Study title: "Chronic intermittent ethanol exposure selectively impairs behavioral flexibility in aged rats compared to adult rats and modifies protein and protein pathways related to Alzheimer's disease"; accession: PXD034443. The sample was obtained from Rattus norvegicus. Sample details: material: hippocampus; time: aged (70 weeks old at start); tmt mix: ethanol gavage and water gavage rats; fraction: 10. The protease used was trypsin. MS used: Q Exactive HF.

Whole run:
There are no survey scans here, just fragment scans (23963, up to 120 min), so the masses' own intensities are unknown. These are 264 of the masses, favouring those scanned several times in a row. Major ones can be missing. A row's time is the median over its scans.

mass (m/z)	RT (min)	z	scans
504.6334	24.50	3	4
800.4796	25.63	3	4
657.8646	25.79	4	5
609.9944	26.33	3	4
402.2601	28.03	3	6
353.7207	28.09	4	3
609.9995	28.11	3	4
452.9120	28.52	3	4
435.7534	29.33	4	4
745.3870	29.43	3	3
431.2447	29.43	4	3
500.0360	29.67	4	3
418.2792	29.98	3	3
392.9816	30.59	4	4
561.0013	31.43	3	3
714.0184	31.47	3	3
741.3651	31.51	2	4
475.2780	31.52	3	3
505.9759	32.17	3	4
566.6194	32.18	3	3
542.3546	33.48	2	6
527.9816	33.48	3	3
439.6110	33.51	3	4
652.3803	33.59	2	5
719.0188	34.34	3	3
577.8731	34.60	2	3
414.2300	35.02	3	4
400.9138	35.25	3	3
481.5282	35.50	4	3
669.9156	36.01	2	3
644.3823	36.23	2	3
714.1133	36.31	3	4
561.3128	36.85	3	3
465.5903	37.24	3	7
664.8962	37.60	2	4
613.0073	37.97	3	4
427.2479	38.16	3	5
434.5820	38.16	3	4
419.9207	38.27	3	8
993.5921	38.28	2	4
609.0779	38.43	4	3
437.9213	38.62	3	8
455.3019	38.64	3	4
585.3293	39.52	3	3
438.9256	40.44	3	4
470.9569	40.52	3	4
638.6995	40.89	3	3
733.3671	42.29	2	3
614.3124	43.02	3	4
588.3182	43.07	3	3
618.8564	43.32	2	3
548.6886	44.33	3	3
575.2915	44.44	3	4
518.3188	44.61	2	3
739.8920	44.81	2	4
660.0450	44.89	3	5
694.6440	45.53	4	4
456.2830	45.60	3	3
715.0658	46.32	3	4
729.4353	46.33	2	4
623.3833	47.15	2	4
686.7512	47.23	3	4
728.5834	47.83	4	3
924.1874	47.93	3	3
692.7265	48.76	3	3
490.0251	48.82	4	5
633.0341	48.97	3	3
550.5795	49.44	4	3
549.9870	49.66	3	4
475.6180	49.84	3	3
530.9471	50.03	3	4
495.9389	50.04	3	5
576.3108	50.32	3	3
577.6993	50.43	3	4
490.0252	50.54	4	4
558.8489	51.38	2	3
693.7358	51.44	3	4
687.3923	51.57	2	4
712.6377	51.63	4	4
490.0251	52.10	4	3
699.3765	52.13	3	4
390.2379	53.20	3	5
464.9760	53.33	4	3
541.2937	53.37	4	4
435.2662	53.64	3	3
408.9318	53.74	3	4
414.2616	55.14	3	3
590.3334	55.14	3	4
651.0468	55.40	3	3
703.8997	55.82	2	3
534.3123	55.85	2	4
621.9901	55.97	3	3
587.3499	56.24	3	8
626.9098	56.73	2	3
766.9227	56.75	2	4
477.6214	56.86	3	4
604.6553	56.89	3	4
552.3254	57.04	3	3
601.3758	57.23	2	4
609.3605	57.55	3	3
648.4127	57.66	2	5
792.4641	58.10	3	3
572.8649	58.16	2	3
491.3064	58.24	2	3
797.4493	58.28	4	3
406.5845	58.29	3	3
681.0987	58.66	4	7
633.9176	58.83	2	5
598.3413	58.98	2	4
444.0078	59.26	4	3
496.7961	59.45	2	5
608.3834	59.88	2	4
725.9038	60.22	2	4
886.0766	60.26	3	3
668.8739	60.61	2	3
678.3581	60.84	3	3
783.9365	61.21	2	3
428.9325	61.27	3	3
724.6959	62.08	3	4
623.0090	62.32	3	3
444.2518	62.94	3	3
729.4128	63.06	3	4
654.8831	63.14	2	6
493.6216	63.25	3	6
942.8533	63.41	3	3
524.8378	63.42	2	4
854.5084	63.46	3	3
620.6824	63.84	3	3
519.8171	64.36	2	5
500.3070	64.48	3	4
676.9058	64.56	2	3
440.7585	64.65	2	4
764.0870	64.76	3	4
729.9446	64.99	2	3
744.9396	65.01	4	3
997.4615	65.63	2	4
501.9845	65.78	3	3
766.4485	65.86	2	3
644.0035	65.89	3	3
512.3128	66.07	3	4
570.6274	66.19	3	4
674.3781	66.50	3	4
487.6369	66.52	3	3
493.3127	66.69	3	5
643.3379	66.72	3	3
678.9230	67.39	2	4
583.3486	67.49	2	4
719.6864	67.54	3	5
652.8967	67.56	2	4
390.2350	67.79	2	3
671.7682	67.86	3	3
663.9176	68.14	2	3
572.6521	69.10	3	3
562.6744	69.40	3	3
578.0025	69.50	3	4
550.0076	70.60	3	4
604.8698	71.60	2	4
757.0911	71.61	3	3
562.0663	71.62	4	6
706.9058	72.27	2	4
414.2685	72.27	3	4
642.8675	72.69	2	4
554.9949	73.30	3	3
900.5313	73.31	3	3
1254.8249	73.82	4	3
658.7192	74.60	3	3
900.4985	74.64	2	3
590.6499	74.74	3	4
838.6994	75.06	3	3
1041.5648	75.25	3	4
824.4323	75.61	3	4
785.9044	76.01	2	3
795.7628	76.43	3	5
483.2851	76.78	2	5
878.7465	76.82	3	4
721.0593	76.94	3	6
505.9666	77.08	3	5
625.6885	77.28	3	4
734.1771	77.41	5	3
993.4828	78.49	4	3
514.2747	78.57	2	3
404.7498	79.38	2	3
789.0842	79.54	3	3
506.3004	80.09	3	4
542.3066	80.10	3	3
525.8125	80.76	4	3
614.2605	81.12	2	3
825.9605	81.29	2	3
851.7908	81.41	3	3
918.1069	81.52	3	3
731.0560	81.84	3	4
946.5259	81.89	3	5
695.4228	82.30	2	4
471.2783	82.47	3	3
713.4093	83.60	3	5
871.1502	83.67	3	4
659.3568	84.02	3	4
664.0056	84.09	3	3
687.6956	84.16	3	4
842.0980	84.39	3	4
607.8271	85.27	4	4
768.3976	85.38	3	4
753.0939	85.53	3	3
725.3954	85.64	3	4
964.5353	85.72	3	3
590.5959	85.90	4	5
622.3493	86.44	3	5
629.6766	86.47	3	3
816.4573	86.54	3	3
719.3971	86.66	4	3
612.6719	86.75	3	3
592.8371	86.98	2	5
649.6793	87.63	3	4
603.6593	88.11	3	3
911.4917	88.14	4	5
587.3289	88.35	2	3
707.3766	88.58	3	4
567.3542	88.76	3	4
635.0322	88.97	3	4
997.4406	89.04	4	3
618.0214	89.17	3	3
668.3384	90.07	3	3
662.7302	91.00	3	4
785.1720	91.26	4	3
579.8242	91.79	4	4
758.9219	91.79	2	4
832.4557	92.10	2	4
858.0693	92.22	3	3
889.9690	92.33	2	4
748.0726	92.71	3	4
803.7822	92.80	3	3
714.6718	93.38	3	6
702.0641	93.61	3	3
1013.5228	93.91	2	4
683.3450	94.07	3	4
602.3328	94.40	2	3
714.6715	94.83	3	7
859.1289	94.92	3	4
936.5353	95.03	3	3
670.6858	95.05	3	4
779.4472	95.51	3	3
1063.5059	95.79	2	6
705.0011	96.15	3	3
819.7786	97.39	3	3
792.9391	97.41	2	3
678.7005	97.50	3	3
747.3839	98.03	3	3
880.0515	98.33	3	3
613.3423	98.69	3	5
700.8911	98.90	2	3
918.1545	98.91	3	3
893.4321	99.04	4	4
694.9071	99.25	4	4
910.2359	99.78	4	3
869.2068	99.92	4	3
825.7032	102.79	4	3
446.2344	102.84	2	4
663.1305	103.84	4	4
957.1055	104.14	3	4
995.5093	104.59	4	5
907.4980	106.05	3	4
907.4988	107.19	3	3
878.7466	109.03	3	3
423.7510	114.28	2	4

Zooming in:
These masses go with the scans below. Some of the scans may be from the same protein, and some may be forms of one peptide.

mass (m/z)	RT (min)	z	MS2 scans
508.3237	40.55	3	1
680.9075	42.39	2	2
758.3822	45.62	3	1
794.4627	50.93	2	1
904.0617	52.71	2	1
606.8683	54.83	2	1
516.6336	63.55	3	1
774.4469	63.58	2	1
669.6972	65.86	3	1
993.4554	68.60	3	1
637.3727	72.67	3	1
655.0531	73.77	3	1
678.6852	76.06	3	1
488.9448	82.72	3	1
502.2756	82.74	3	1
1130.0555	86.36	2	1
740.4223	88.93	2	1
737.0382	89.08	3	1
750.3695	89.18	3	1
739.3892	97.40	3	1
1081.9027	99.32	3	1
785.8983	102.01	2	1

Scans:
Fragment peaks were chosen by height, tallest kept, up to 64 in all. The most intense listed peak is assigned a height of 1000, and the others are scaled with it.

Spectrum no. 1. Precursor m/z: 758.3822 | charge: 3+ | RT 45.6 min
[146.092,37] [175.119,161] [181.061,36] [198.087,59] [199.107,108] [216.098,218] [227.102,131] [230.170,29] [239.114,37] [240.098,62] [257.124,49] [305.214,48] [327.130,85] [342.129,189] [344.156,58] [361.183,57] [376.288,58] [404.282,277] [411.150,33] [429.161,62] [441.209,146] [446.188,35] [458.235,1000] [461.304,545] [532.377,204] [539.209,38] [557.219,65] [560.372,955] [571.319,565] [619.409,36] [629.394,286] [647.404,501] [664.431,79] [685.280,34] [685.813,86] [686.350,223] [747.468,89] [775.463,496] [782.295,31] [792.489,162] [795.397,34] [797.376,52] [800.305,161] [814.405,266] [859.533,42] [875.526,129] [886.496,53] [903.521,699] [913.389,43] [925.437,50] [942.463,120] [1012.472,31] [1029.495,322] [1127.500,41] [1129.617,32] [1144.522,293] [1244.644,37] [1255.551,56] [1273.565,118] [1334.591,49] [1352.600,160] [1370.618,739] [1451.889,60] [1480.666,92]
Fragment annotation: y1 +R at 175.119 | y3 +GE at 361.183 | y4 +P at 458.235 | y5 +L at 571.319 | y6 +D at 686.350 | y7 +Q at 814.405 | y8 +Q at 942.463 | y9 +S at 1029.495 | y10 +D at 1144.522 | y11 +E at 1273.565 | y12 +P at 1370.618 | y12^2 at 685.813 | b1 +[TMTpro]-V at 404.282 | b2 +G at 461.304 | b3 +V at 560.372 | b4 +S at 647.404 | b5 +Q at 775.463 | b6 +Q at 903.521 | b8 +PE at 1129.617 | b9 +D at 1244.644 | y3-NH3 at 344.156 | y4-NH3 at 441.209 | y7-NH3 at 797.376 | y8-NH3 at 925.437 | y9-NH3 at 1012.472 | y10-NH3 at 1127.500 | y11-H2O at 1255.551 | y12-H2O at 1352.600 | y13-H2O at 1480.666 | b4-H2O at 629.394 | b6-NH3 at 886.496 | a1 at 376.288 | a3 at 532.377 | a4 at 619.409 | a5 at 747.468 | a6 at 875.526 | int(SQ-H2O) at 198.087 | int(PE-CO) at 199.107 | int(SQ) at 216.098 | int(PE) at 227.102 | int(QQ) at 257.124 | int(PED) at 342.129 | int(PEDS) at 429.161 | int(PEDSQ) at 557.219 | int(PEDSQQ) at 685.280 | whole tag at 305.214
Top hit: [TMTpro]-VGVSQQPEDSQQDLPGER [0.99]

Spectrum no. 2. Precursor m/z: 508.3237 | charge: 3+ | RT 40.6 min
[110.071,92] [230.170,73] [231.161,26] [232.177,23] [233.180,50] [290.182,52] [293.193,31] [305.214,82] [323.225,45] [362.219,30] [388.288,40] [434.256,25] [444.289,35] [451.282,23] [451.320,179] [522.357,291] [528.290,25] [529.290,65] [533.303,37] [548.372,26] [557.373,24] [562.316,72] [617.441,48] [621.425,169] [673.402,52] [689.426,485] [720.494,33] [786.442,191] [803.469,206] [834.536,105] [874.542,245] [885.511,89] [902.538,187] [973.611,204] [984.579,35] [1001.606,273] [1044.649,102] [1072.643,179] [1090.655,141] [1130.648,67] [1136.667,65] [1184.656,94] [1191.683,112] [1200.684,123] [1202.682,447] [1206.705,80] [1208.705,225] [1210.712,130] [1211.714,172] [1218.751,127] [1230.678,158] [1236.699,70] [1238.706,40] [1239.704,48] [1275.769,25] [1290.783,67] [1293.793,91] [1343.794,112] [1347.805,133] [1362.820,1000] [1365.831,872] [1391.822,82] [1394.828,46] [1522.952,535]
Fragment annotation: y1 +K[TMTpro] at 451.320 | y2 +A at 522.357 | y3 +V at 621.425 | y4 +V at 720.494 | y5 +N at 834.536 | b1^2 +[TMTpro]-R at 231.161 | b3 +LD at 689.426 | b4 +N at 803.469 | b5 +V at 902.538 | b6 +V at 1001.606 | b7 +A at 1072.643 | b2-NH3 at 557.373 | b4-NH3 at 786.442 | b5-NH3 at 885.511 | b6-NH3 at 984.579 | a5 at 874.542 | a6 at 973.611 | a7 at 1044.649 | p at 1522.952 | whole tag at 305.214
Top hit: [TMTpro]-RLDNVVAK[TMTpro] [0.99]

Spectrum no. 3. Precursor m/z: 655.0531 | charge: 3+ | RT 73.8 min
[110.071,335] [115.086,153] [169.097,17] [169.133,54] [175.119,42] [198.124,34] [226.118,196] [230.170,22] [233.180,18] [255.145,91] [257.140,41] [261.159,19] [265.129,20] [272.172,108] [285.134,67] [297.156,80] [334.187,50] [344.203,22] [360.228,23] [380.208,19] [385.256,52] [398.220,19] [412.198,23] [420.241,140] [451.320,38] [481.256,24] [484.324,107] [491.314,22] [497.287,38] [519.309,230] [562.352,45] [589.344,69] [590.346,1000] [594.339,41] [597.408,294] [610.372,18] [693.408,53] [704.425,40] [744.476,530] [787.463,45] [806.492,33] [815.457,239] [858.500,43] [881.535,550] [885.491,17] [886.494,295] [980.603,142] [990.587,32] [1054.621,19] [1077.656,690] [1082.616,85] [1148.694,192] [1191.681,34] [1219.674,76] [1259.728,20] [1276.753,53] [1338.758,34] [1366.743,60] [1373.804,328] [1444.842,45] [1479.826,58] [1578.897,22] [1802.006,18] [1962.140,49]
Fragment annotation: y1 +R at 175.119 | y2 +P at 272.172 | y3 +I at 385.256 | y4 +V at 484.324 | y5 +L at 597.408 | y6 +F at 744.476 | y7 +H at 881.535 | y8 +V at 980.603 | y9 +P at 1077.656 | y10 +A at 1148.694 | y11 +Q at 1276.753 | y12 +P at 1373.804 | y13 +A at 1444.842 | b1 +[TMTpro]-D at 420.241 | b2 +V at 519.309 | b3 +A at 590.346 | b5 +PQ at 815.457 | b6 +A at 886.494 | b8 +PV at 1082.616 | b9 +H at 1219.674 | b10 +F at 1366.743 | b11 +L at 1479.826 | b12 +V at 1578.897 | y2-NH3 at 255.145 | y11-NH3 at 1259.728 | a2 at 491.314 | a3 at 562.352 | a5 at 787.463 | a6 at 858.500 | a8 at 1054.621 | a9 at 1191.681 | int(AP) at 169.097 | int(PQ-CO) at 198.124 | int(PQ) at 226.118 | int(HF-CO) at 257.140 | int(FL) at 261.159 | int(HF) at 285.134 | int(APQ) at 297.156 | int(PVH) at 334.187 | int(FLV) at 360.228 | int(HFL) at 398.220 | int(PVHF) at 481.256 | int(VHFL) at 497.287 | int(PVHFL) at 594.339 | int(PVHFLV) at 693.408 | immonium H at 110.071
Top hit: [TMTpro]-DVAPQAPVHFLVIPR [0.99]

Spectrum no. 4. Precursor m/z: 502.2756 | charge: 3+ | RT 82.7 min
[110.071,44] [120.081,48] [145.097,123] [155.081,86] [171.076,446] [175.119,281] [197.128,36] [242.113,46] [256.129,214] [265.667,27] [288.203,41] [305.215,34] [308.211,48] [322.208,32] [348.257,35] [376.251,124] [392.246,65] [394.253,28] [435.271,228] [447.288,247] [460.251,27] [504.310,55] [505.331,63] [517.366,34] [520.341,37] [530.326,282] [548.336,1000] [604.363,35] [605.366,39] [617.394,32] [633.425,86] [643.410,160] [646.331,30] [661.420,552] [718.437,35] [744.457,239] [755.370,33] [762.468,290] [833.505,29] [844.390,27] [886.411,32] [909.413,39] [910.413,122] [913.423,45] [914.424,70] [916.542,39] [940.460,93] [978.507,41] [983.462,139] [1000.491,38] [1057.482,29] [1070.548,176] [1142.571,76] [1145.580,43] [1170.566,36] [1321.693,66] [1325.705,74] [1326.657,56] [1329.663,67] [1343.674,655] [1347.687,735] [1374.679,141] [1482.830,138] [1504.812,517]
Fragment annotation: y1 +R at 175.119 | y2 +I at 288.203 | y3 +F at 435.271 | y8 at 1000.491 | b1 +[TMTpro]-S at 392.246 | b2 +I at 505.331 | b7 at 1070.548 | y6-NH3 at 755.370 | y7-NH3 at 886.411 | y8-NH3 at 983.462 | p at 1504.812 | immonium F at 120.081 | whole tag at 305.215
Top hit: [TMTpro]-SIPMTVDFIR with a sodium ion in place of a proton (+21.982 Da) (unlocalised) [0.40]

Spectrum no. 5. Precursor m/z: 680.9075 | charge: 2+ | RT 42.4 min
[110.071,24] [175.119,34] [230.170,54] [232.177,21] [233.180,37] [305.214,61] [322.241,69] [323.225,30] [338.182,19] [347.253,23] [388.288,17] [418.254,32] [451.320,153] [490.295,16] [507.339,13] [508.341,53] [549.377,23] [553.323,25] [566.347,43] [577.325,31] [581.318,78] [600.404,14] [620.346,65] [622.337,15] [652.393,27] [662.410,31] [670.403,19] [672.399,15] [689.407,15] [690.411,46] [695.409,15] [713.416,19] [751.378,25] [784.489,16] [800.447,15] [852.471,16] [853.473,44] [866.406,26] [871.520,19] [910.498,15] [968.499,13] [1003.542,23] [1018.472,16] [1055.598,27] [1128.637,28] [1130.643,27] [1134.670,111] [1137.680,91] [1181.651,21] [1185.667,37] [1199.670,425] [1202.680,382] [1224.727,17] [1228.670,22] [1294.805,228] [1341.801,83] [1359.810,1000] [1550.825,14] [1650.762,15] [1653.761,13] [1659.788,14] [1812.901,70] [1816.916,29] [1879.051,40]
Fragment annotation: y1 +K[TMTpro] at 451.320 | y2 +G at 508.341 | y4 +IY at 784.489 | y5 +S at 871.520 | b3 +[TMTpro]-GGA at 490.295 | b4 +S at 577.325 | b5 +I at 690.411 | b6 +Y at 853.473 | b7 +G at 910.498 | p-NH3^2 at 672.399 | whole tag at 305.214
Top hit: [TMTpro]-GGASIYGK[TMTpro] [0.90]

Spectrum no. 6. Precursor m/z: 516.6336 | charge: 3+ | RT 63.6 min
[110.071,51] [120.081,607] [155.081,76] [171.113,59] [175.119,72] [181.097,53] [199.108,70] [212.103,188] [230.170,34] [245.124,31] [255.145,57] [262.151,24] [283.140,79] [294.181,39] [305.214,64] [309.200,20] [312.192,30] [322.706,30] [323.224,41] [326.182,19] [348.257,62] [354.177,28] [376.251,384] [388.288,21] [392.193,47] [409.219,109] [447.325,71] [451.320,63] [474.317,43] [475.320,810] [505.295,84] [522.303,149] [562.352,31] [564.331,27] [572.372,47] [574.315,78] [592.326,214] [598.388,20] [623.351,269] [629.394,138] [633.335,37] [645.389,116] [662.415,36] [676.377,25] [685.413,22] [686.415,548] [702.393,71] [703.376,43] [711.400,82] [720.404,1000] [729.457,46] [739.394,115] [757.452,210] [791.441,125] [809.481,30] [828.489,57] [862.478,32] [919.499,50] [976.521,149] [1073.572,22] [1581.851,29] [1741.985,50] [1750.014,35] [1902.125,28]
Fragment annotation: y1 +R at 175.119 | y2 +S at 262.151 | y3 +F at 409.219 | y4 +I at 522.303 | y5 +T at 623.351 | y6 +P at 720.404 | y7 +A at 791.441 | y8 +A at 862.478 | y9 +G at 919.499 | y10 +G at 976.521 | y11 +P at 1073.572 | b1 +[TMTpro]-A at 376.251 | b2 +V at 475.320 | b3 +P at 572.372 | b4 +G at 629.394 | b5 +G at 686.415 | b6 +A at 757.452 | b7 +A at 828.489 | y2-NH3 at 245.124 | y3-NH3 at 392.193 | y6-H2O at 702.393 | y6-NH3 at 703.376 | a1 at 348.257 | a2 at 447.325 | a6 at 729.457 | int(PG) at 155.081 | int(PT-CO) at 171.113 | int(PT-H2O) at 181.097 | int(PT) at 199.108 | int(PGG) at 212.103 | int(PGGA) at 283.140 | int(PTI-H2O) at 294.181 | int(PTI) at 312.192 | int(PGGAA) at 354.177 | immonium F at 120.081 | whole tag at 305.214
Top hit: [TMTpro]-AVPGGAAPTIFSR [0.99]

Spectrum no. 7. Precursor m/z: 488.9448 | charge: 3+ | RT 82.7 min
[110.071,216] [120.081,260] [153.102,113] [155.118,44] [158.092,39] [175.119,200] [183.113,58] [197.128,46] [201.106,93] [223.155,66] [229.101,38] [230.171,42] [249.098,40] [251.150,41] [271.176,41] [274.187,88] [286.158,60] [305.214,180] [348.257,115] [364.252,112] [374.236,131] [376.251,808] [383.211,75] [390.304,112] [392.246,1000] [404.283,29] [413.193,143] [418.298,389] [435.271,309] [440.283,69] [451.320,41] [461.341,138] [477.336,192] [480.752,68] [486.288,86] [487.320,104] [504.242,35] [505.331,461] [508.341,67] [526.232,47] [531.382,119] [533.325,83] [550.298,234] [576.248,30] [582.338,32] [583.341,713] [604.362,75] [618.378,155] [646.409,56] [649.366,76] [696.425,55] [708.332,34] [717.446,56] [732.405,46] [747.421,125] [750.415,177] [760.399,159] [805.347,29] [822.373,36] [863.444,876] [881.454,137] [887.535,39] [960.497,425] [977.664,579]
Fragment annotation: no ion series assigned
Top hit: not identified

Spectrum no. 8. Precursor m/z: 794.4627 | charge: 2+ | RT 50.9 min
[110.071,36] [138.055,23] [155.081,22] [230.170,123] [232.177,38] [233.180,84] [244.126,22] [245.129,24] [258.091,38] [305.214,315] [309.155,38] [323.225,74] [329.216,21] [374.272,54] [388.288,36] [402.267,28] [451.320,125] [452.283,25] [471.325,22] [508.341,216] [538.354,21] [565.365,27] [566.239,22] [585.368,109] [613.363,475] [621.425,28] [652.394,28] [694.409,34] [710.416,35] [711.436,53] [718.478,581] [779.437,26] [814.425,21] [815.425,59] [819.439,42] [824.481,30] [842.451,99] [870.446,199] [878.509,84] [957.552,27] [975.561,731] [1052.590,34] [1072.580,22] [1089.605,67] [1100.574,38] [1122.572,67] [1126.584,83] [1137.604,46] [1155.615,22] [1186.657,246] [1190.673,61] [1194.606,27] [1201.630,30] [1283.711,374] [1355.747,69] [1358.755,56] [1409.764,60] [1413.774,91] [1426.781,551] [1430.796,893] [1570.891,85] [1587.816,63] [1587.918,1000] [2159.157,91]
Fragment annotation: y1 +K[TMTpro] at 451.320 | y2 +G at 508.341 | y3 +L at 621.425 | y4 +P at 718.478 | y5 +C[Carbamidomethyl] at 878.509 | y6 +P at 975.561 | y7 +N at 1089.605 | y8 +P at 1186.657 | b1 +[TMTpro]-P at 402.267 | b3 +PN at 613.363 | b4 +P at 710.416 | b5 +C[Carbamidomethyl] at 870.446 | b8 +PLG at 1137.604 | y7-NH3 at 1072.580 | a1 at 374.272 | a2 at 471.325 | a3 at 585.368 | a5 at 842.451 | p at 1587.918 | int(PNP) at 309.155 | int(PNPC[Carbamidomethyl]P) at 566.239 | whole tag at 305.214
Top hit: [TMTpro]-PPNPC[Carbamidomethyl]PLGK[TMTpro] [0.99]

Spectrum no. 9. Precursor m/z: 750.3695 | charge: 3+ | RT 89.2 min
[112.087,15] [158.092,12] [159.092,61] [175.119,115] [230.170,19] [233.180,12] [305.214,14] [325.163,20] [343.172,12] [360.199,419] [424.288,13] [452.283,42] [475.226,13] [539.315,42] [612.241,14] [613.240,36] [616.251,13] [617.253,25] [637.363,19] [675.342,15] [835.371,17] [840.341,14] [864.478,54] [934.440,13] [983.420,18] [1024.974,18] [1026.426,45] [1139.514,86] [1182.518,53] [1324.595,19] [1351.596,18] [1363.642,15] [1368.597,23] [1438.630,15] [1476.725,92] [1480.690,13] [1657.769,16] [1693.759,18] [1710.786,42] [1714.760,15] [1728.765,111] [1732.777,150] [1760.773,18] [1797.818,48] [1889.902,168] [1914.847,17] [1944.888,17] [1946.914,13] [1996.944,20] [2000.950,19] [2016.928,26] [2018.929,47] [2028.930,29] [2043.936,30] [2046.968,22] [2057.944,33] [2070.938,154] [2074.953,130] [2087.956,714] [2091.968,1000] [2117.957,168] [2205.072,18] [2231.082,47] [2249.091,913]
Fragment annotation: y1 +R at 175.119 | y3 +GQ at 360.199 | y4 +D at 475.226 | y6 +TV at 675.342 | y7 +C[Carbamidomethyl] at 835.371 | y8 +V at 934.440 | y12 at 1363.642 | y13 +L at 1476.725 | y15 +PD[Cation:Na] at 1710.786 | y16 +S at 1797.818 | b1 +[TMTpro]-F at 452.283 | b2 +S at 539.315 | b14 at 1889.902 | b15 +G at 1946.914 | y1-NH3 at 158.092 | y3-NH3 at 343.172 | y15-NH3 at 1693.759 | b16-NH3 at 2057.944 | a1 at 424.288 | p at 2249.091 | immonium R-NH3 at 112.087 | immonium W at 159.092 | whole tag at 305.214
Top hit: [TMTpro]-FSPDLWGVSVC[Carbamidomethyl]TVDGQR with a sodium ion in place of a proton (+21.982 Da) (unlocalised) [0.90]

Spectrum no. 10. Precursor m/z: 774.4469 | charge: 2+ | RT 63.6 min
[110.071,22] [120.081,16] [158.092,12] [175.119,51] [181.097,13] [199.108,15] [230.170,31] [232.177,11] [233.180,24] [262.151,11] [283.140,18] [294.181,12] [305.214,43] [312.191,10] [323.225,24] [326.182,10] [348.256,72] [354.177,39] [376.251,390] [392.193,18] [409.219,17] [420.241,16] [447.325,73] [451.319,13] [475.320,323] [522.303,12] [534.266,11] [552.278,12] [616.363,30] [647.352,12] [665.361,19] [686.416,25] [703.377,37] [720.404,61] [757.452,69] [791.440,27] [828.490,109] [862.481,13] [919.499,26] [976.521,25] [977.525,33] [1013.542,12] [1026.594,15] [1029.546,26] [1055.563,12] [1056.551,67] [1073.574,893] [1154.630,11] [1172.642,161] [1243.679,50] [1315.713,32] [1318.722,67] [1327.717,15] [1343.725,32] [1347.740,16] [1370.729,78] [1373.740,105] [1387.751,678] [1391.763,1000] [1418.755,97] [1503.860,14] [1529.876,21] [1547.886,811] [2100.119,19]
The same neutral mass as scan 6, at another charge and at about the same time. The peaks in common include scan 6's y3, y4, y6, y7, y8, y9, y10 and y11.
Fragment annotation: y1 +R at 175.119 | y2 +S at 262.151 | y3 +F at 409.219 | y4 +I at 522.303 | y6 +PT at 720.404 | y7 +A at 791.440 | y8 +A at 862.481 | y9 +G at 919.499 | y10 +G at 976.521 | y11 +P at 1073.574 | y12 +V at 1172.642 | b1 +[TMTpro]-A at 376.251 | b2 +V at 475.320 | b5 +PGG at 686.416 | b6 +A at 757.452 | b7 +A at 828.490 | b9 +PT at 1026.594 | y1-NH3 at 158.092 | y3-NH3 at 392.193 | y6-NH3 at 703.377 | y11-H2O at 1055.563 | y11-NH3 at 1056.551 | y12-H2O at 1154.630 | a1 at 348.256 | a2 at 447.325 | p at 1547.886 | int(PT-H2O) at 181.097 | int(PT) at 199.108 | int(PGGA) at 283.140 | int(PTI-H2O) at 294.181 | int(PTI) at 312.191 | int(PGGAA) at 354.177 | immonium F at 120.081 | whole tag at 305.214
Top hit: [TMTpro]-AVPGGAAPTIFSR [0.99]

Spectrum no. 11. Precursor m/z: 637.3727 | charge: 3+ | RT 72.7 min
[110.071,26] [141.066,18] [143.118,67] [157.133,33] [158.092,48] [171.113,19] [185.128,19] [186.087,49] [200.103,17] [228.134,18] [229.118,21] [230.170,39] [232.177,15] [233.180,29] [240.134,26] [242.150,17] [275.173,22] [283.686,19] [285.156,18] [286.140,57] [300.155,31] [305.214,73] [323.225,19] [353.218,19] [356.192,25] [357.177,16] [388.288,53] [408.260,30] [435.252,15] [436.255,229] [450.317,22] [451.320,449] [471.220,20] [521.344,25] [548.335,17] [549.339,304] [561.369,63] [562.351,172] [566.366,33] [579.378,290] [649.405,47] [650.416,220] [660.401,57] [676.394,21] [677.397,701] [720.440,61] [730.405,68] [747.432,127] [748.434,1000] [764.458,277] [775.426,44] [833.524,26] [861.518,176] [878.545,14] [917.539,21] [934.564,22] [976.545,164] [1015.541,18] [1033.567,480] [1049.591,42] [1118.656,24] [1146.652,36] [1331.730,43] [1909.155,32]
Fragment annotation: y1 +K[TMTpro] at 451.320 | y2 +Q at 579.378 | y3 +A at 650.416 | y4 +N at 764.458 | y6 +GI at 934.564 | y7 +D at 1049.591 | b1 +[TMTpro]-M at 436.255 | b2 +I at 549.339 | b3 +Q at 677.397 | b4 +A at 748.434 | b5 +I at 861.518 | b6 +D at 976.545 | b7 +G at 1033.567 | b8 +I at 1146.652 | b10 +NA at 1331.730 | y2-H2O at 561.369 | y2-NH3 at 562.351 | y4-NH3 at 747.432 | y6-NH3 at 917.539 | a1 at 408.260 | a2 at 521.344 | a3 at 649.405 | a4 at 720.440 | a5 at 833.524 | a8 at 1118.656 | int(GI-CO) at 143.118 | int(AI-CO) at 157.133 | int(NA-CO) at 158.092 | int(GI) at 171.113 | int(AI) at 185.128 | int(NA) at 186.087 | int(QA) at 200.103 | int(IN) at 228.134 | int(ID) at 229.118 | int(IQ) at 242.150 | int(GIN) at 285.156 | int(IDG) at 286.140 | int(AID) at 300.155 | int(GINA) at 356.192 | int(AIDG) at 357.177 | whole tag at 305.214
Top hit: [TMTpro]-MIQAIDGINAQK[TMTpro] [0.99]

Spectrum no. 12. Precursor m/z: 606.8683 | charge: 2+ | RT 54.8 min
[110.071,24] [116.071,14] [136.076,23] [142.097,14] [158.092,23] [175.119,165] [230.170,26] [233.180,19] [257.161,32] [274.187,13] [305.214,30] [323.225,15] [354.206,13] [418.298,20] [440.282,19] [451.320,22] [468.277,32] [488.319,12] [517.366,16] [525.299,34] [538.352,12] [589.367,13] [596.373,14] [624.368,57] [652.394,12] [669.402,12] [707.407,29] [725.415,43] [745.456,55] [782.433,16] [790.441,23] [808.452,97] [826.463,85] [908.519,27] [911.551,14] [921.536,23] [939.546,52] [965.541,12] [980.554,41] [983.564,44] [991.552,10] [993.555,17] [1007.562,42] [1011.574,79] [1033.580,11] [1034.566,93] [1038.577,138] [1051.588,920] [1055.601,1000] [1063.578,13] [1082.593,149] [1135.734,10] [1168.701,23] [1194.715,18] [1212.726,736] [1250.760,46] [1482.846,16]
Fragment annotation: y1 +R at 175.119 | y2 +V at 274.187 | y4 +TL at 488.319 | y5 +T at 589.367 | y7 +GV at 745.456 | b1 +[TMTpro]-Y at 468.277 | b2 +G at 525.299 | b3 +V at 624.368 | b4 +T at 725.415 | b5 +T at 826.463 | b6 +L at 939.546 | y1-NH3 at 158.092 | y2-NH3 at 257.161 | b4-H2O at 707.407 | b5-H2O at 808.452 | b6-H2O at 921.536 | a1 at 440.282 | a3 at 596.373 | a6 at 911.551 | p at 1212.726 | immonium Y at 136.076 | whole tag at 305.214
Top hit: [TMTpro]-YGVTTLVR [0.90] / [TMTpro]-YGVTTIVR [0.10]
These differ only by I and L, which have the same mass.

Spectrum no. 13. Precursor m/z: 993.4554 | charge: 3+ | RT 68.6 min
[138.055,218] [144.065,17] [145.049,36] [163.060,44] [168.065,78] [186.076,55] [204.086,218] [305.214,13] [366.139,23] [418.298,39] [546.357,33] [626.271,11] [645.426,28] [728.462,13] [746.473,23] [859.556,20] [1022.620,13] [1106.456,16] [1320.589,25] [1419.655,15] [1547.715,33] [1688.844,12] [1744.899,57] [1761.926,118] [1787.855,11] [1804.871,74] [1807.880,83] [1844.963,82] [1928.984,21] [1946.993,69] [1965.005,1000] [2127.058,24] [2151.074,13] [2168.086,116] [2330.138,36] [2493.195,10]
Fragment annotation: y5 at 626.271 | b1 +[TMTpro]-L at 418.298 | b2 +Q at 546.357 | b3 +V at 645.426 | b4 +T at 746.473 | b5 +L at 859.556 | b6 +Y at 1022.620 | b4-H2O at 728.462 | HexNAc fragment oxonium at 138.055 | HexNAc fragment oxonium at 144.065 | HexNAc-2H2O oxonium at 168.065 | HexNAc-H2O oxonium at 186.076 | HexNAc oxonium at 204.086 | HexHexNAc oxonium at 366.139 | Y0 at 1761.926 | Y1 at 1965.005 | Y2 at 2168.086 | Y3 at 2330.138 | whole tag at 305.214
Top hit: [TMTpro]-LQVTLYN[Glycan:HexNAc2Hex5]C[Carbamidomethyl]SFGR [0.90]

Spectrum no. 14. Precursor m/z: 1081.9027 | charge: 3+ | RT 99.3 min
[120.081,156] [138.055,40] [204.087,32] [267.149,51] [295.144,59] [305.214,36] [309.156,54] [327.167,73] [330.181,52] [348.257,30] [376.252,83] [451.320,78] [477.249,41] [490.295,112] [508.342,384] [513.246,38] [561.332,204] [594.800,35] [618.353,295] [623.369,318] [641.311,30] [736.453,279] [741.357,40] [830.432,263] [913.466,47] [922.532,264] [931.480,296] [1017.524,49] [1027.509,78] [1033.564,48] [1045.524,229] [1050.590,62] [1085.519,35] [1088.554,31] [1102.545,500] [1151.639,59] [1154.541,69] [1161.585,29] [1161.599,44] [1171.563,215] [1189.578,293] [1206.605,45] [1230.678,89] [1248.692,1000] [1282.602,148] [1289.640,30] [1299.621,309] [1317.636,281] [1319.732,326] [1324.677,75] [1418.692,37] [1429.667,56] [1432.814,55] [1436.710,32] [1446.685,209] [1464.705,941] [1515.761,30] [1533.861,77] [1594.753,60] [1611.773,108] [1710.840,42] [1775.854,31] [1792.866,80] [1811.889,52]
Fragment annotation: y1 +K[TMTpro] at 451.320 | y2 +G at 508.342 | y3 +D at 623.369 | y4 +L at 736.453 | y5 +W at 922.532 | y6 +Q at 1050.590 | y7 +T at 1151.639 | y8 +P at 1248.692 | y9 +A at 1319.732 | y10 +L at 1432.814 | y11 +T at 1533.861 | b1 +[TMTpro]-A at 376.252 | b2 +N at 490.295 | b3 +A at 561.332 | b4 +G at 618.353 | b6 +PD at 830.432 | b7 +T at 931.480 | b8 +N at 1045.524 | b9 +G at 1102.545 | b10 +S at 1189.578 | b11 +Q at 1317.636 | b12 +F at 1464.705 | b13 +F at 1611.773 | b14 +V at 1710.840 | b15 +T at 1811.889 | y6-NH3 at 1033.564 | y8-H2O at 1230.678 | b7-H2O at 913.466 | b8-H2O at 1027.509 | b9-NH3 at 1085.519 | b10-H2O at 1171.563 | b11-H2O at 1299.621 | b12-H2O at 1446.685 | b13-NH3 at 1594.753 | a1 at 348.257 | a8 at 1017.524 | a10 at 1161.585 | a11 at 1289.640 | a12 at 1436.710 | int(FF-CO) at 267.149 | int(FF) at 295.144 | int(PTQ-H2O) at 309.156 | int(PTQ) at 327.167 | int(PTQW) at 513.246 | int(PTQWLD) at 741.357 | immonium F at 120.081 | whole tag at 305.214
Top hit: [TMTpro]-ANAGPDTNGSQFFVTLAPTQWLDGK[TMTpro] [0.99]

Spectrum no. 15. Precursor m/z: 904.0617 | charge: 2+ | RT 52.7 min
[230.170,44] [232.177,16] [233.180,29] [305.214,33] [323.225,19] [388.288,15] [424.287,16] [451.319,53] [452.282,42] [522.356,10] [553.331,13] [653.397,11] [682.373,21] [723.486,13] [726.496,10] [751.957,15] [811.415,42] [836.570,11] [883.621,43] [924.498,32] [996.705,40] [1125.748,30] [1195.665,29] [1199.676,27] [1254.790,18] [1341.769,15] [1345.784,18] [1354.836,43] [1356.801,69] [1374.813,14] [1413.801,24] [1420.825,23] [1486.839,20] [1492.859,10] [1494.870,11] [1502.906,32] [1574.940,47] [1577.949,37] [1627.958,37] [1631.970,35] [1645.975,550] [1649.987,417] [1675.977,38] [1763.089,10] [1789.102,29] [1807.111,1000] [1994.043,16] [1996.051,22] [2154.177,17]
Fragment annotation: y1 +K[TMTpro] at 451.319 | y2 +K[TMTpro] at 883.621 | y3 +L at 996.705 | y4 +E at 1125.748 | y5 +E at 1254.790 | b1 +[TMTpro]-F at 452.282 | b2 +T at 553.331 | b3 +E at 682.373 | b4 +E at 811.415 | b5 +L at 924.498 | b6 +K[TMTpro] at 1356.801 | a1 at 424.287 | p at 1807.111 | whole tag at 305.214
Top hit: [TMTpro]-FTEELK[TMTpro]K[TMTpro] [0.90]

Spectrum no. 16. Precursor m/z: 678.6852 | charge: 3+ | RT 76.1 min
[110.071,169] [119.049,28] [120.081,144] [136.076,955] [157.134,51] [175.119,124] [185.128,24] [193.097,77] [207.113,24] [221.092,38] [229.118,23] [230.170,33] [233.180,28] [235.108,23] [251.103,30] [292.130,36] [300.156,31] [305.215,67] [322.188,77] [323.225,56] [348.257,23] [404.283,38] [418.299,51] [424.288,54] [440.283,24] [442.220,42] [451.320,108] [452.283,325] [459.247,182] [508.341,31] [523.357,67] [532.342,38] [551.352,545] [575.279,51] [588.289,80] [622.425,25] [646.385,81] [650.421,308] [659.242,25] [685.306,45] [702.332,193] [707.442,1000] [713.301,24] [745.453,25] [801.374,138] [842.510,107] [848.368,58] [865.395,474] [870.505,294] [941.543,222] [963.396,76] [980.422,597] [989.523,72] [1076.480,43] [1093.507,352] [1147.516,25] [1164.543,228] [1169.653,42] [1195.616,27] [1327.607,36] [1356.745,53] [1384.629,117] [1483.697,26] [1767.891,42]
Fragment annotation: y1 +R at 175.119 | y2 +F at 322.188 | y3 +H at 459.247 | y4 +E at 588.289 | y5 +N at 702.332 | y6 +Y at 865.395 | y7 +D at 980.422 | y8 +L at 1093.507 | y9 +A at 1164.543 | y10 +Y at 1327.607 | y11 +G at 1384.629 | y12 +V at 1483.697 | b1 +[TMTpro]-F at 452.283 | b2 +V at 551.352 | b3 +V at 650.421 | b4 +G at 707.442 | b5 +Y at 870.505 | b6 +A at 941.543 | b8 +LD at 1169.653 | y3-NH3 at 442.220 | y5-NH3 at 685.306 | y6-NH3 at 848.368 | y7-NH3 at 963.396 | y8-NH3 at 1076.480 | y9-NH3 at 1147.516 | a1 at 424.288 | a2 at 523.357 | a3 at 622.425 | a5 at 842.510 | int(AL-CO) at 157.134 | int(AL) at 185.128 | int(GY-CO) at 193.097 | int(YA-CO) at 207.113 | int(GY) at 221.092 | int(LD) at 229.118 | int(YA) at 235.108 | int(GYA) at 292.130 | int(ALD) at 300.156 | immonium H at 110.071 | immonium F at 120.081 | immonium Y at 136.076 | whole tag at 305.215
Top hit: [TMTpro]-FVVGYALDYNEHFR [0.99]

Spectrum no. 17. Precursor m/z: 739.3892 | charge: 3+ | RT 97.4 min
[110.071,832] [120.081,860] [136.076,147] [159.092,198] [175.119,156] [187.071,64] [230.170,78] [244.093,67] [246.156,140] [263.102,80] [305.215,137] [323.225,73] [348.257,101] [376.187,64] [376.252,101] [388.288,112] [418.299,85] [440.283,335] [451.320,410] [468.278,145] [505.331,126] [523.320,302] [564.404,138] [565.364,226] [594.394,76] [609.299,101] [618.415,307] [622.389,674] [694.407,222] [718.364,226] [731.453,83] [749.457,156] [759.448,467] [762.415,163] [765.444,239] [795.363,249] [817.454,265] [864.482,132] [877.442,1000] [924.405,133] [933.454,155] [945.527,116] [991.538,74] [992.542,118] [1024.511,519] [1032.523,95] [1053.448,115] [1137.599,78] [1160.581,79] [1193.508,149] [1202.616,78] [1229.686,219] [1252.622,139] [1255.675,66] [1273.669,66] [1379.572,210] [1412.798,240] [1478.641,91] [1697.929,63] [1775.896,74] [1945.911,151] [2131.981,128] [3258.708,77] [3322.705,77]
Fragment annotation: y1 +K[TMTpro] at 451.320 | y2 +N at 565.364 | y3 +E at 694.407 | y4 +A at 765.444 | b1 +[TMTpro]-Y at 468.278 | b3 +FF at 762.415 | b4 +D at 877.442 | b5 +F at 1024.511 | b6 +L at 1137.599 | b7 +D at 1252.622 | a1 at 440.283 | int(DFL) at 376.187 | immonium F at 120.081 | immonium Y at 136.076 | whole tag at 305.215
Top hit: [TMTpro]-YFFDFLDAQAENK[TMTpro] [0.99]

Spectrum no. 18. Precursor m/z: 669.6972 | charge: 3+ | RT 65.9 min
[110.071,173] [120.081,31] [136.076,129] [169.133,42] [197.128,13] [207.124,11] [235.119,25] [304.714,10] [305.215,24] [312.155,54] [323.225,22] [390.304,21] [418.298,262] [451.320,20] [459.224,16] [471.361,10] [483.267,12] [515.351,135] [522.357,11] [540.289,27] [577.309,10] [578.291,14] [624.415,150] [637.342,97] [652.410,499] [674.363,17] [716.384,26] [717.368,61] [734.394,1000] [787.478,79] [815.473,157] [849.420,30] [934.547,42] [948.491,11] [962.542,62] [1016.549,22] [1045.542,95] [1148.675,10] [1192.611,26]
Fragment annotation: y5 at 483.267 | y6 +G at 540.289 | y7 +P at 637.342 | y8 +P at 734.394 | y9 +D at 849.420 | y10 +V at 948.491 | y11 +P at 1045.542 | y12 +F at 1192.611 | b1 +[TMTpro]-L at 418.298 | b2 +P at 515.351 | b3 +H at 652.410 | b4 +Y at 815.473 | b5 +F at 962.542 | y8-NH3 at 717.368 | a1 at 390.304 | a3 at 624.415 | a4 at 787.478 | a5 at 934.547 | int(PV-CO) at 169.133 | int(PV) at 197.128 | int(PH-CO) at 207.124 | int(PH) at 235.119 | int(PVD) at 312.155 | int(FPVD) at 459.224 | immonium H at 110.071 | immonium F at 120.081 | immonium Y at 136.076 | whole tag at 305.215
Top hit: [TMTpro]-LPHYFPVDPPGPGGPR [0.99]

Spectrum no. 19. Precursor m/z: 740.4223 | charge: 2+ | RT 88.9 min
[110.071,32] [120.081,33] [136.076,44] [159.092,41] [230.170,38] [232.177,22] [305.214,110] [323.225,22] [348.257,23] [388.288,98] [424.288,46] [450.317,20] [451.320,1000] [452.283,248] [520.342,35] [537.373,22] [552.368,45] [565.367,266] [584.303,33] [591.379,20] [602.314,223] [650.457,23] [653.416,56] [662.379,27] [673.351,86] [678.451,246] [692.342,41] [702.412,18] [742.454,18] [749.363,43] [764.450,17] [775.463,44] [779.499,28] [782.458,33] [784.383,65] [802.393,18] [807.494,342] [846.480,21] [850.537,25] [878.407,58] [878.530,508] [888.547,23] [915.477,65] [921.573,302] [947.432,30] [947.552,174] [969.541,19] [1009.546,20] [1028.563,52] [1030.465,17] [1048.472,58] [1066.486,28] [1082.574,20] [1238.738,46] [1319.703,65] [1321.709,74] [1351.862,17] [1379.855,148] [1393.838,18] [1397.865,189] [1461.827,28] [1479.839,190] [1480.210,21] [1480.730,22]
Fragment annotation: y1 +K[TMTpro] at 451.320 | y2 +C[Trioxidation] at 602.314 | y3 +A at 673.351 | y4 +E at 802.393 | y5 +L at 915.477 | y6 +L at 1028.563 | b1 +[TMTpro]-F at 452.283 | b2 +L at 565.367 | b3 +L at 678.451 | b4 +E at 807.494 | b5 +A at 878.530 | y2-H2O at 584.303 | y4-H2O at 784.383 | a1 at 424.288 | a2 at 537.373 | a3 at 650.457 | a4 at 779.499 | a5 at 850.537 | p at 1479.839 | immonium F at 120.081 | whole tag at 305.214
Top hit: [TMTpro]-FLLEAC[Trioxidation]K[TMTpro] [0.90]

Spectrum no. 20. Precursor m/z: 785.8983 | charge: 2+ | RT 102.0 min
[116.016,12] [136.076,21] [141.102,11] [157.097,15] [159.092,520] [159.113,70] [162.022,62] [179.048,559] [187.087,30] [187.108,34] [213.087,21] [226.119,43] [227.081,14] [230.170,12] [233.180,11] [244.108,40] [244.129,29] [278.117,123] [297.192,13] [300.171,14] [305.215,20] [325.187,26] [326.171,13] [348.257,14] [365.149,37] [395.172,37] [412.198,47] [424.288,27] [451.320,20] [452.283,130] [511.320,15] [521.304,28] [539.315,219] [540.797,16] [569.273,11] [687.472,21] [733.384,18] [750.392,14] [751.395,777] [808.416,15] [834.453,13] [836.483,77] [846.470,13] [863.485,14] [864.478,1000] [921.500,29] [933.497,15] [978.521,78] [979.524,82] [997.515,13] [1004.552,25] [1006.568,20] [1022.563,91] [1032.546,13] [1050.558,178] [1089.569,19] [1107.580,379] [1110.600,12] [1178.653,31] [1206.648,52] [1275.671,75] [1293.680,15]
Fragment annotation: y1 +C[Carbamidomethyl] at 179.048 | y2 +V at 278.117 | y3 +S at 365.149 | b1 +[TMTpro]-F at 452.283 | b2 +S at 539.315 | b4 +PD at 751.395 | b5 +L at 864.478 | b6 +W at 1050.558 | b7 +G at 1107.580 | b8 +V at 1206.648 | b9 +S at 1293.680 | b2-H2O at 521.304 | b4-H2O at 733.384 | b5-H2O at 846.470 | b6-H2O at 1032.546 | b7-H2O at 1089.569 | b9-H2O at 1275.671 | a1 at 424.288 | a2 at 511.320 | a5 at 836.483 | a6 at 1022.563 | a8 at 1178.653 | int(GV) at 157.097 | int(VS-CO) at 159.113 | int(VS) at 187.108 | int(PD) at 213.087 | int(GVS-H2O) at 226.119 | int(WG) at 244.108 | int(GVS) at 244.129 | int(LW) at 300.171 | int(PDL) at 326.171 | int(PDLWG) at 569.273 | immonium W at 159.092 | whole tag at 305.215
Top hit: [TMTpro]-FSPDLWGVSVC[Carbamidomethyl] [0.99]

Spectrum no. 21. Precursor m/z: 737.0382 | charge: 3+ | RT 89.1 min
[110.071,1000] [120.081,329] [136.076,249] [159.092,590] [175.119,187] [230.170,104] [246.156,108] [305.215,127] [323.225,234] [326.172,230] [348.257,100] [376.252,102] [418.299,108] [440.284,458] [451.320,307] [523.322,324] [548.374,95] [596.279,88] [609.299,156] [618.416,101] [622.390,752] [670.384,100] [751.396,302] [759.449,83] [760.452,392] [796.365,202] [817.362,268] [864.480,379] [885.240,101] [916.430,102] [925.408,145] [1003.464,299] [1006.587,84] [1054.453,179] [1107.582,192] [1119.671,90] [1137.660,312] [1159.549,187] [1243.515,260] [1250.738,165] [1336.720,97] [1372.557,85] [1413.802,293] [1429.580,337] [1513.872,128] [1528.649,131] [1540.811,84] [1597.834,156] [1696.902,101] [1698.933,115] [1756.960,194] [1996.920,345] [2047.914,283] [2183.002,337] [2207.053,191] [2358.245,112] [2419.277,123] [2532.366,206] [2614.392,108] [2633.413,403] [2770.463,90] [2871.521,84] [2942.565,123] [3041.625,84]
Relative to scan 20, the neutral mass is about 638.31 Da heavier. Shared peaks include that scan's b4, b5 and b7. Shifted by that mass: that scan's y1 to 817.362 (y7 here), y2 to 916.430 (y8 here), y3 to 1003.464 (y9 here).
Fragment annotation: y1 +R at 175.119 | y7 at 817.362 | y8 +V at 916.430 | y9 +S at 1003.464 | y11 +GV at 1159.549 | b4 at 751.396 | b5 +L at 864.480 | b7 +WG at 1107.582 | int(PDL) at 326.172 | immonium F at 120.081 | immonium W at 159.092 | whole tag at 305.215
Top hit: [TMTpro]-FSPDLWGVSVC[Carbamidomethyl]T[Dehydrated]VDGQR [0.55] / [TMTpro]-FSPDLWGVSVC[Carbamidomethyl]TVD[Dehydrated]GQR [0.30]
The doubt is over which residue is modified.

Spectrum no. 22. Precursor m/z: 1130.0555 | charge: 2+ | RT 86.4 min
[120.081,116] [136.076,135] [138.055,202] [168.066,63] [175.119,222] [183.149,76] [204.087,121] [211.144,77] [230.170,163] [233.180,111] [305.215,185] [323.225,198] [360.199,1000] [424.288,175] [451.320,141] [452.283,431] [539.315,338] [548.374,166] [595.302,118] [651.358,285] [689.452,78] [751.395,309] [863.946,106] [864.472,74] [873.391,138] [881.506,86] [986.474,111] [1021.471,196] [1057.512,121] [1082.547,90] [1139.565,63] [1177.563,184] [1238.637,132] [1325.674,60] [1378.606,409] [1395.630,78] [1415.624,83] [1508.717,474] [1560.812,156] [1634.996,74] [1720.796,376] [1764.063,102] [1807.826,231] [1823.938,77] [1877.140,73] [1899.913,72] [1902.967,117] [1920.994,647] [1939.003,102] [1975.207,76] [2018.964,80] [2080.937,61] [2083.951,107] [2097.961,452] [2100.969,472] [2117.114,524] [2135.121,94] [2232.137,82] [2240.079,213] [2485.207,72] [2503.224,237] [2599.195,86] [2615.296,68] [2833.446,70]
Relative to scan 9, the neutral mass is about 10.01 Da heavier. The peaks in common include scan 9's b1, b2, y1 and y3. Shifted by that mass: that scan's b14 to 1899.913, y15 to 1720.796, y16 to 1807.826.
Fragment annotation: y1 +R at 175.119 | y3 +GQ at 360.199 | y9 at 1021.471 | y11 +GV at 1177.563 | y12 +W[Dioxidation] at 1395.630 | y13 +L at 1508.717 | y15 +PD at 1720.796 | y16 +S at 1807.826 | b1 +[TMTpro]-F at 452.283 | b2 +S at 539.315 | b4 +PD at 751.395 | b5 +L at 864.472 | b6 +W[Dioxidation] at 1082.547 | b7 +G at 1139.565 | b8 +V at 1238.637 | b9 +S at 1325.674 | b14 at 1899.913 | y12-NH3 at 1378.606 | a1 at 424.288 | immonium F at 120.081 | whole tag at 305.215
Top hit: [TMTpro]-FSPDLW[Dioxidation]GVSVC[Carbamidomethyl]TVDGQR [0.90]

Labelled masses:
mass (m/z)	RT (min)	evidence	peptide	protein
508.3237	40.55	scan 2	[TMTpro]-RLDNVVAK[TMTpro]	Scg5
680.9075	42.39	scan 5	[TMTpro]-GGASIYGK[TMTpro]	Ppil1
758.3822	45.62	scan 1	[TMTpro]-VGVSQQPEDSQQDLPGER	Plxnb2
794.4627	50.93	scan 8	[TMTpro]-PPNPC[Carbamidomethyl]PLGK[TMTpro]	Scg5
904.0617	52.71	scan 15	[TMTpro]-FTEELK[TMTpro]K[TMTpro]	Ptp4a2
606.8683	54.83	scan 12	[TMTpro]-YGVTTLVR	Ptp4a2 (or a close relative)
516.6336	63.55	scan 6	[TMTpro]-AVPGGAAPTIFSR	Hint2
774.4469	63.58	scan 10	[TMTpro]-AVPGGAAPTIFSR	Hint2
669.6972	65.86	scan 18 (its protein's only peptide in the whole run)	[TMTpro]-LPHYFPVDPPGPGGPR	Macrod1 (rests on one peptide)
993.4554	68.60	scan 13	[TMTpro]-LQVTLYN[Glycan:HexNAc2Hex5]C[Carbamidomethyl]SFGR	Plxnb2
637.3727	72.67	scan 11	[TMTpro]-MIQAIDGINAQK[TMTpro]	Adcy2
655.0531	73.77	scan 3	[TMTpro]-DVAPQAPVHFLVIPR	Hint2
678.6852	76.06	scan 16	[TMTpro]-FVVGYALDYNEHFR	Hprt1
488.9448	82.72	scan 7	unassigned	-
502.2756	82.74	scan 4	[TMTpro]-SIPMTVDFIR with a sodium ion in place of a proton (+21.982 Da) (unlocalised) (only a guess)	Hprt1, if the peptide is right
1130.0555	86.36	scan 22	[TMTpro]-FSPDLW[Dioxidation]GVSVC[Carbamidomethyl]TVDGQR	Gls
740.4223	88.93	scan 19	[TMTpro]-FLLEAC[Trioxidation]K[TMTpro]	Gls (or a close relative)
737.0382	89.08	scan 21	[TMTpro]-FSPDLWGVSVC[Carbamidomethyl]T[Dehydrated]VDGQR (site uncertain)	Gls
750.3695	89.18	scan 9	[TMTpro]-FSPDLWGVSVC[Carbamidomethyl]TVDGQR plus a sodium ion in place of a proton (+21.982 Da), site not determined	Gls
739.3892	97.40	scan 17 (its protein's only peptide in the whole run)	[TMTpro]-YFFDFLDAQAENK[TMTpro]	Plxnc1 (rests on one peptide)
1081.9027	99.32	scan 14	[TMTpro]-ANAGPDTNGSQFFVTLAPTQWLDGK[TMTpro]	Ppil1
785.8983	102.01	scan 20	[TMTpro]-FSPDLWGVSVC[Carbamidomethyl]	Gls

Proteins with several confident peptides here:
- Scans 1 and 13: 2 peptides of Plexin-B2 (Plxnb2, A6K7K6). These scans cover residues 755-766 and 1564-1581 of its 1841 residues.
- Scans 2 and 8: 2 peptides of Neuroendocrine protein 7B2 (Scg5, P27682). These scans cover residues 114-122 and 189-196 of its 210 residues.
- Scans 3, 6 and 10: 2 peptides of Histidine triad nucleotide binding protein 2 (Hint2, D4AB01). These scans cover residues 72-84 and 106-120 of its 189 residues.
- Scans 5 and 14: 2 peptides of Peptidyl-prolyl cis-trans isomerase (Ppil1, Q4KLI4). These scans cover residues 73-80 and 101-125 of its 166 residues.
- Scans 9, 19, 20, 21 and 22: 3 peptides of Glutaminase kidney isoform, mitochondrial (Gls, P13264). These scans cover residues 261-277 and 609-615 of its 674 residues. 1 of the peptides could also come from a close relative.
- Scans 12 and 15: 2 peptides of Protein tyrosine phosphatase type IVA 2 (Ptp4a2, Q6P9X4). These scans cover residues 30-44 of its 167 residues. 1 of the peptides could also come from a close relative.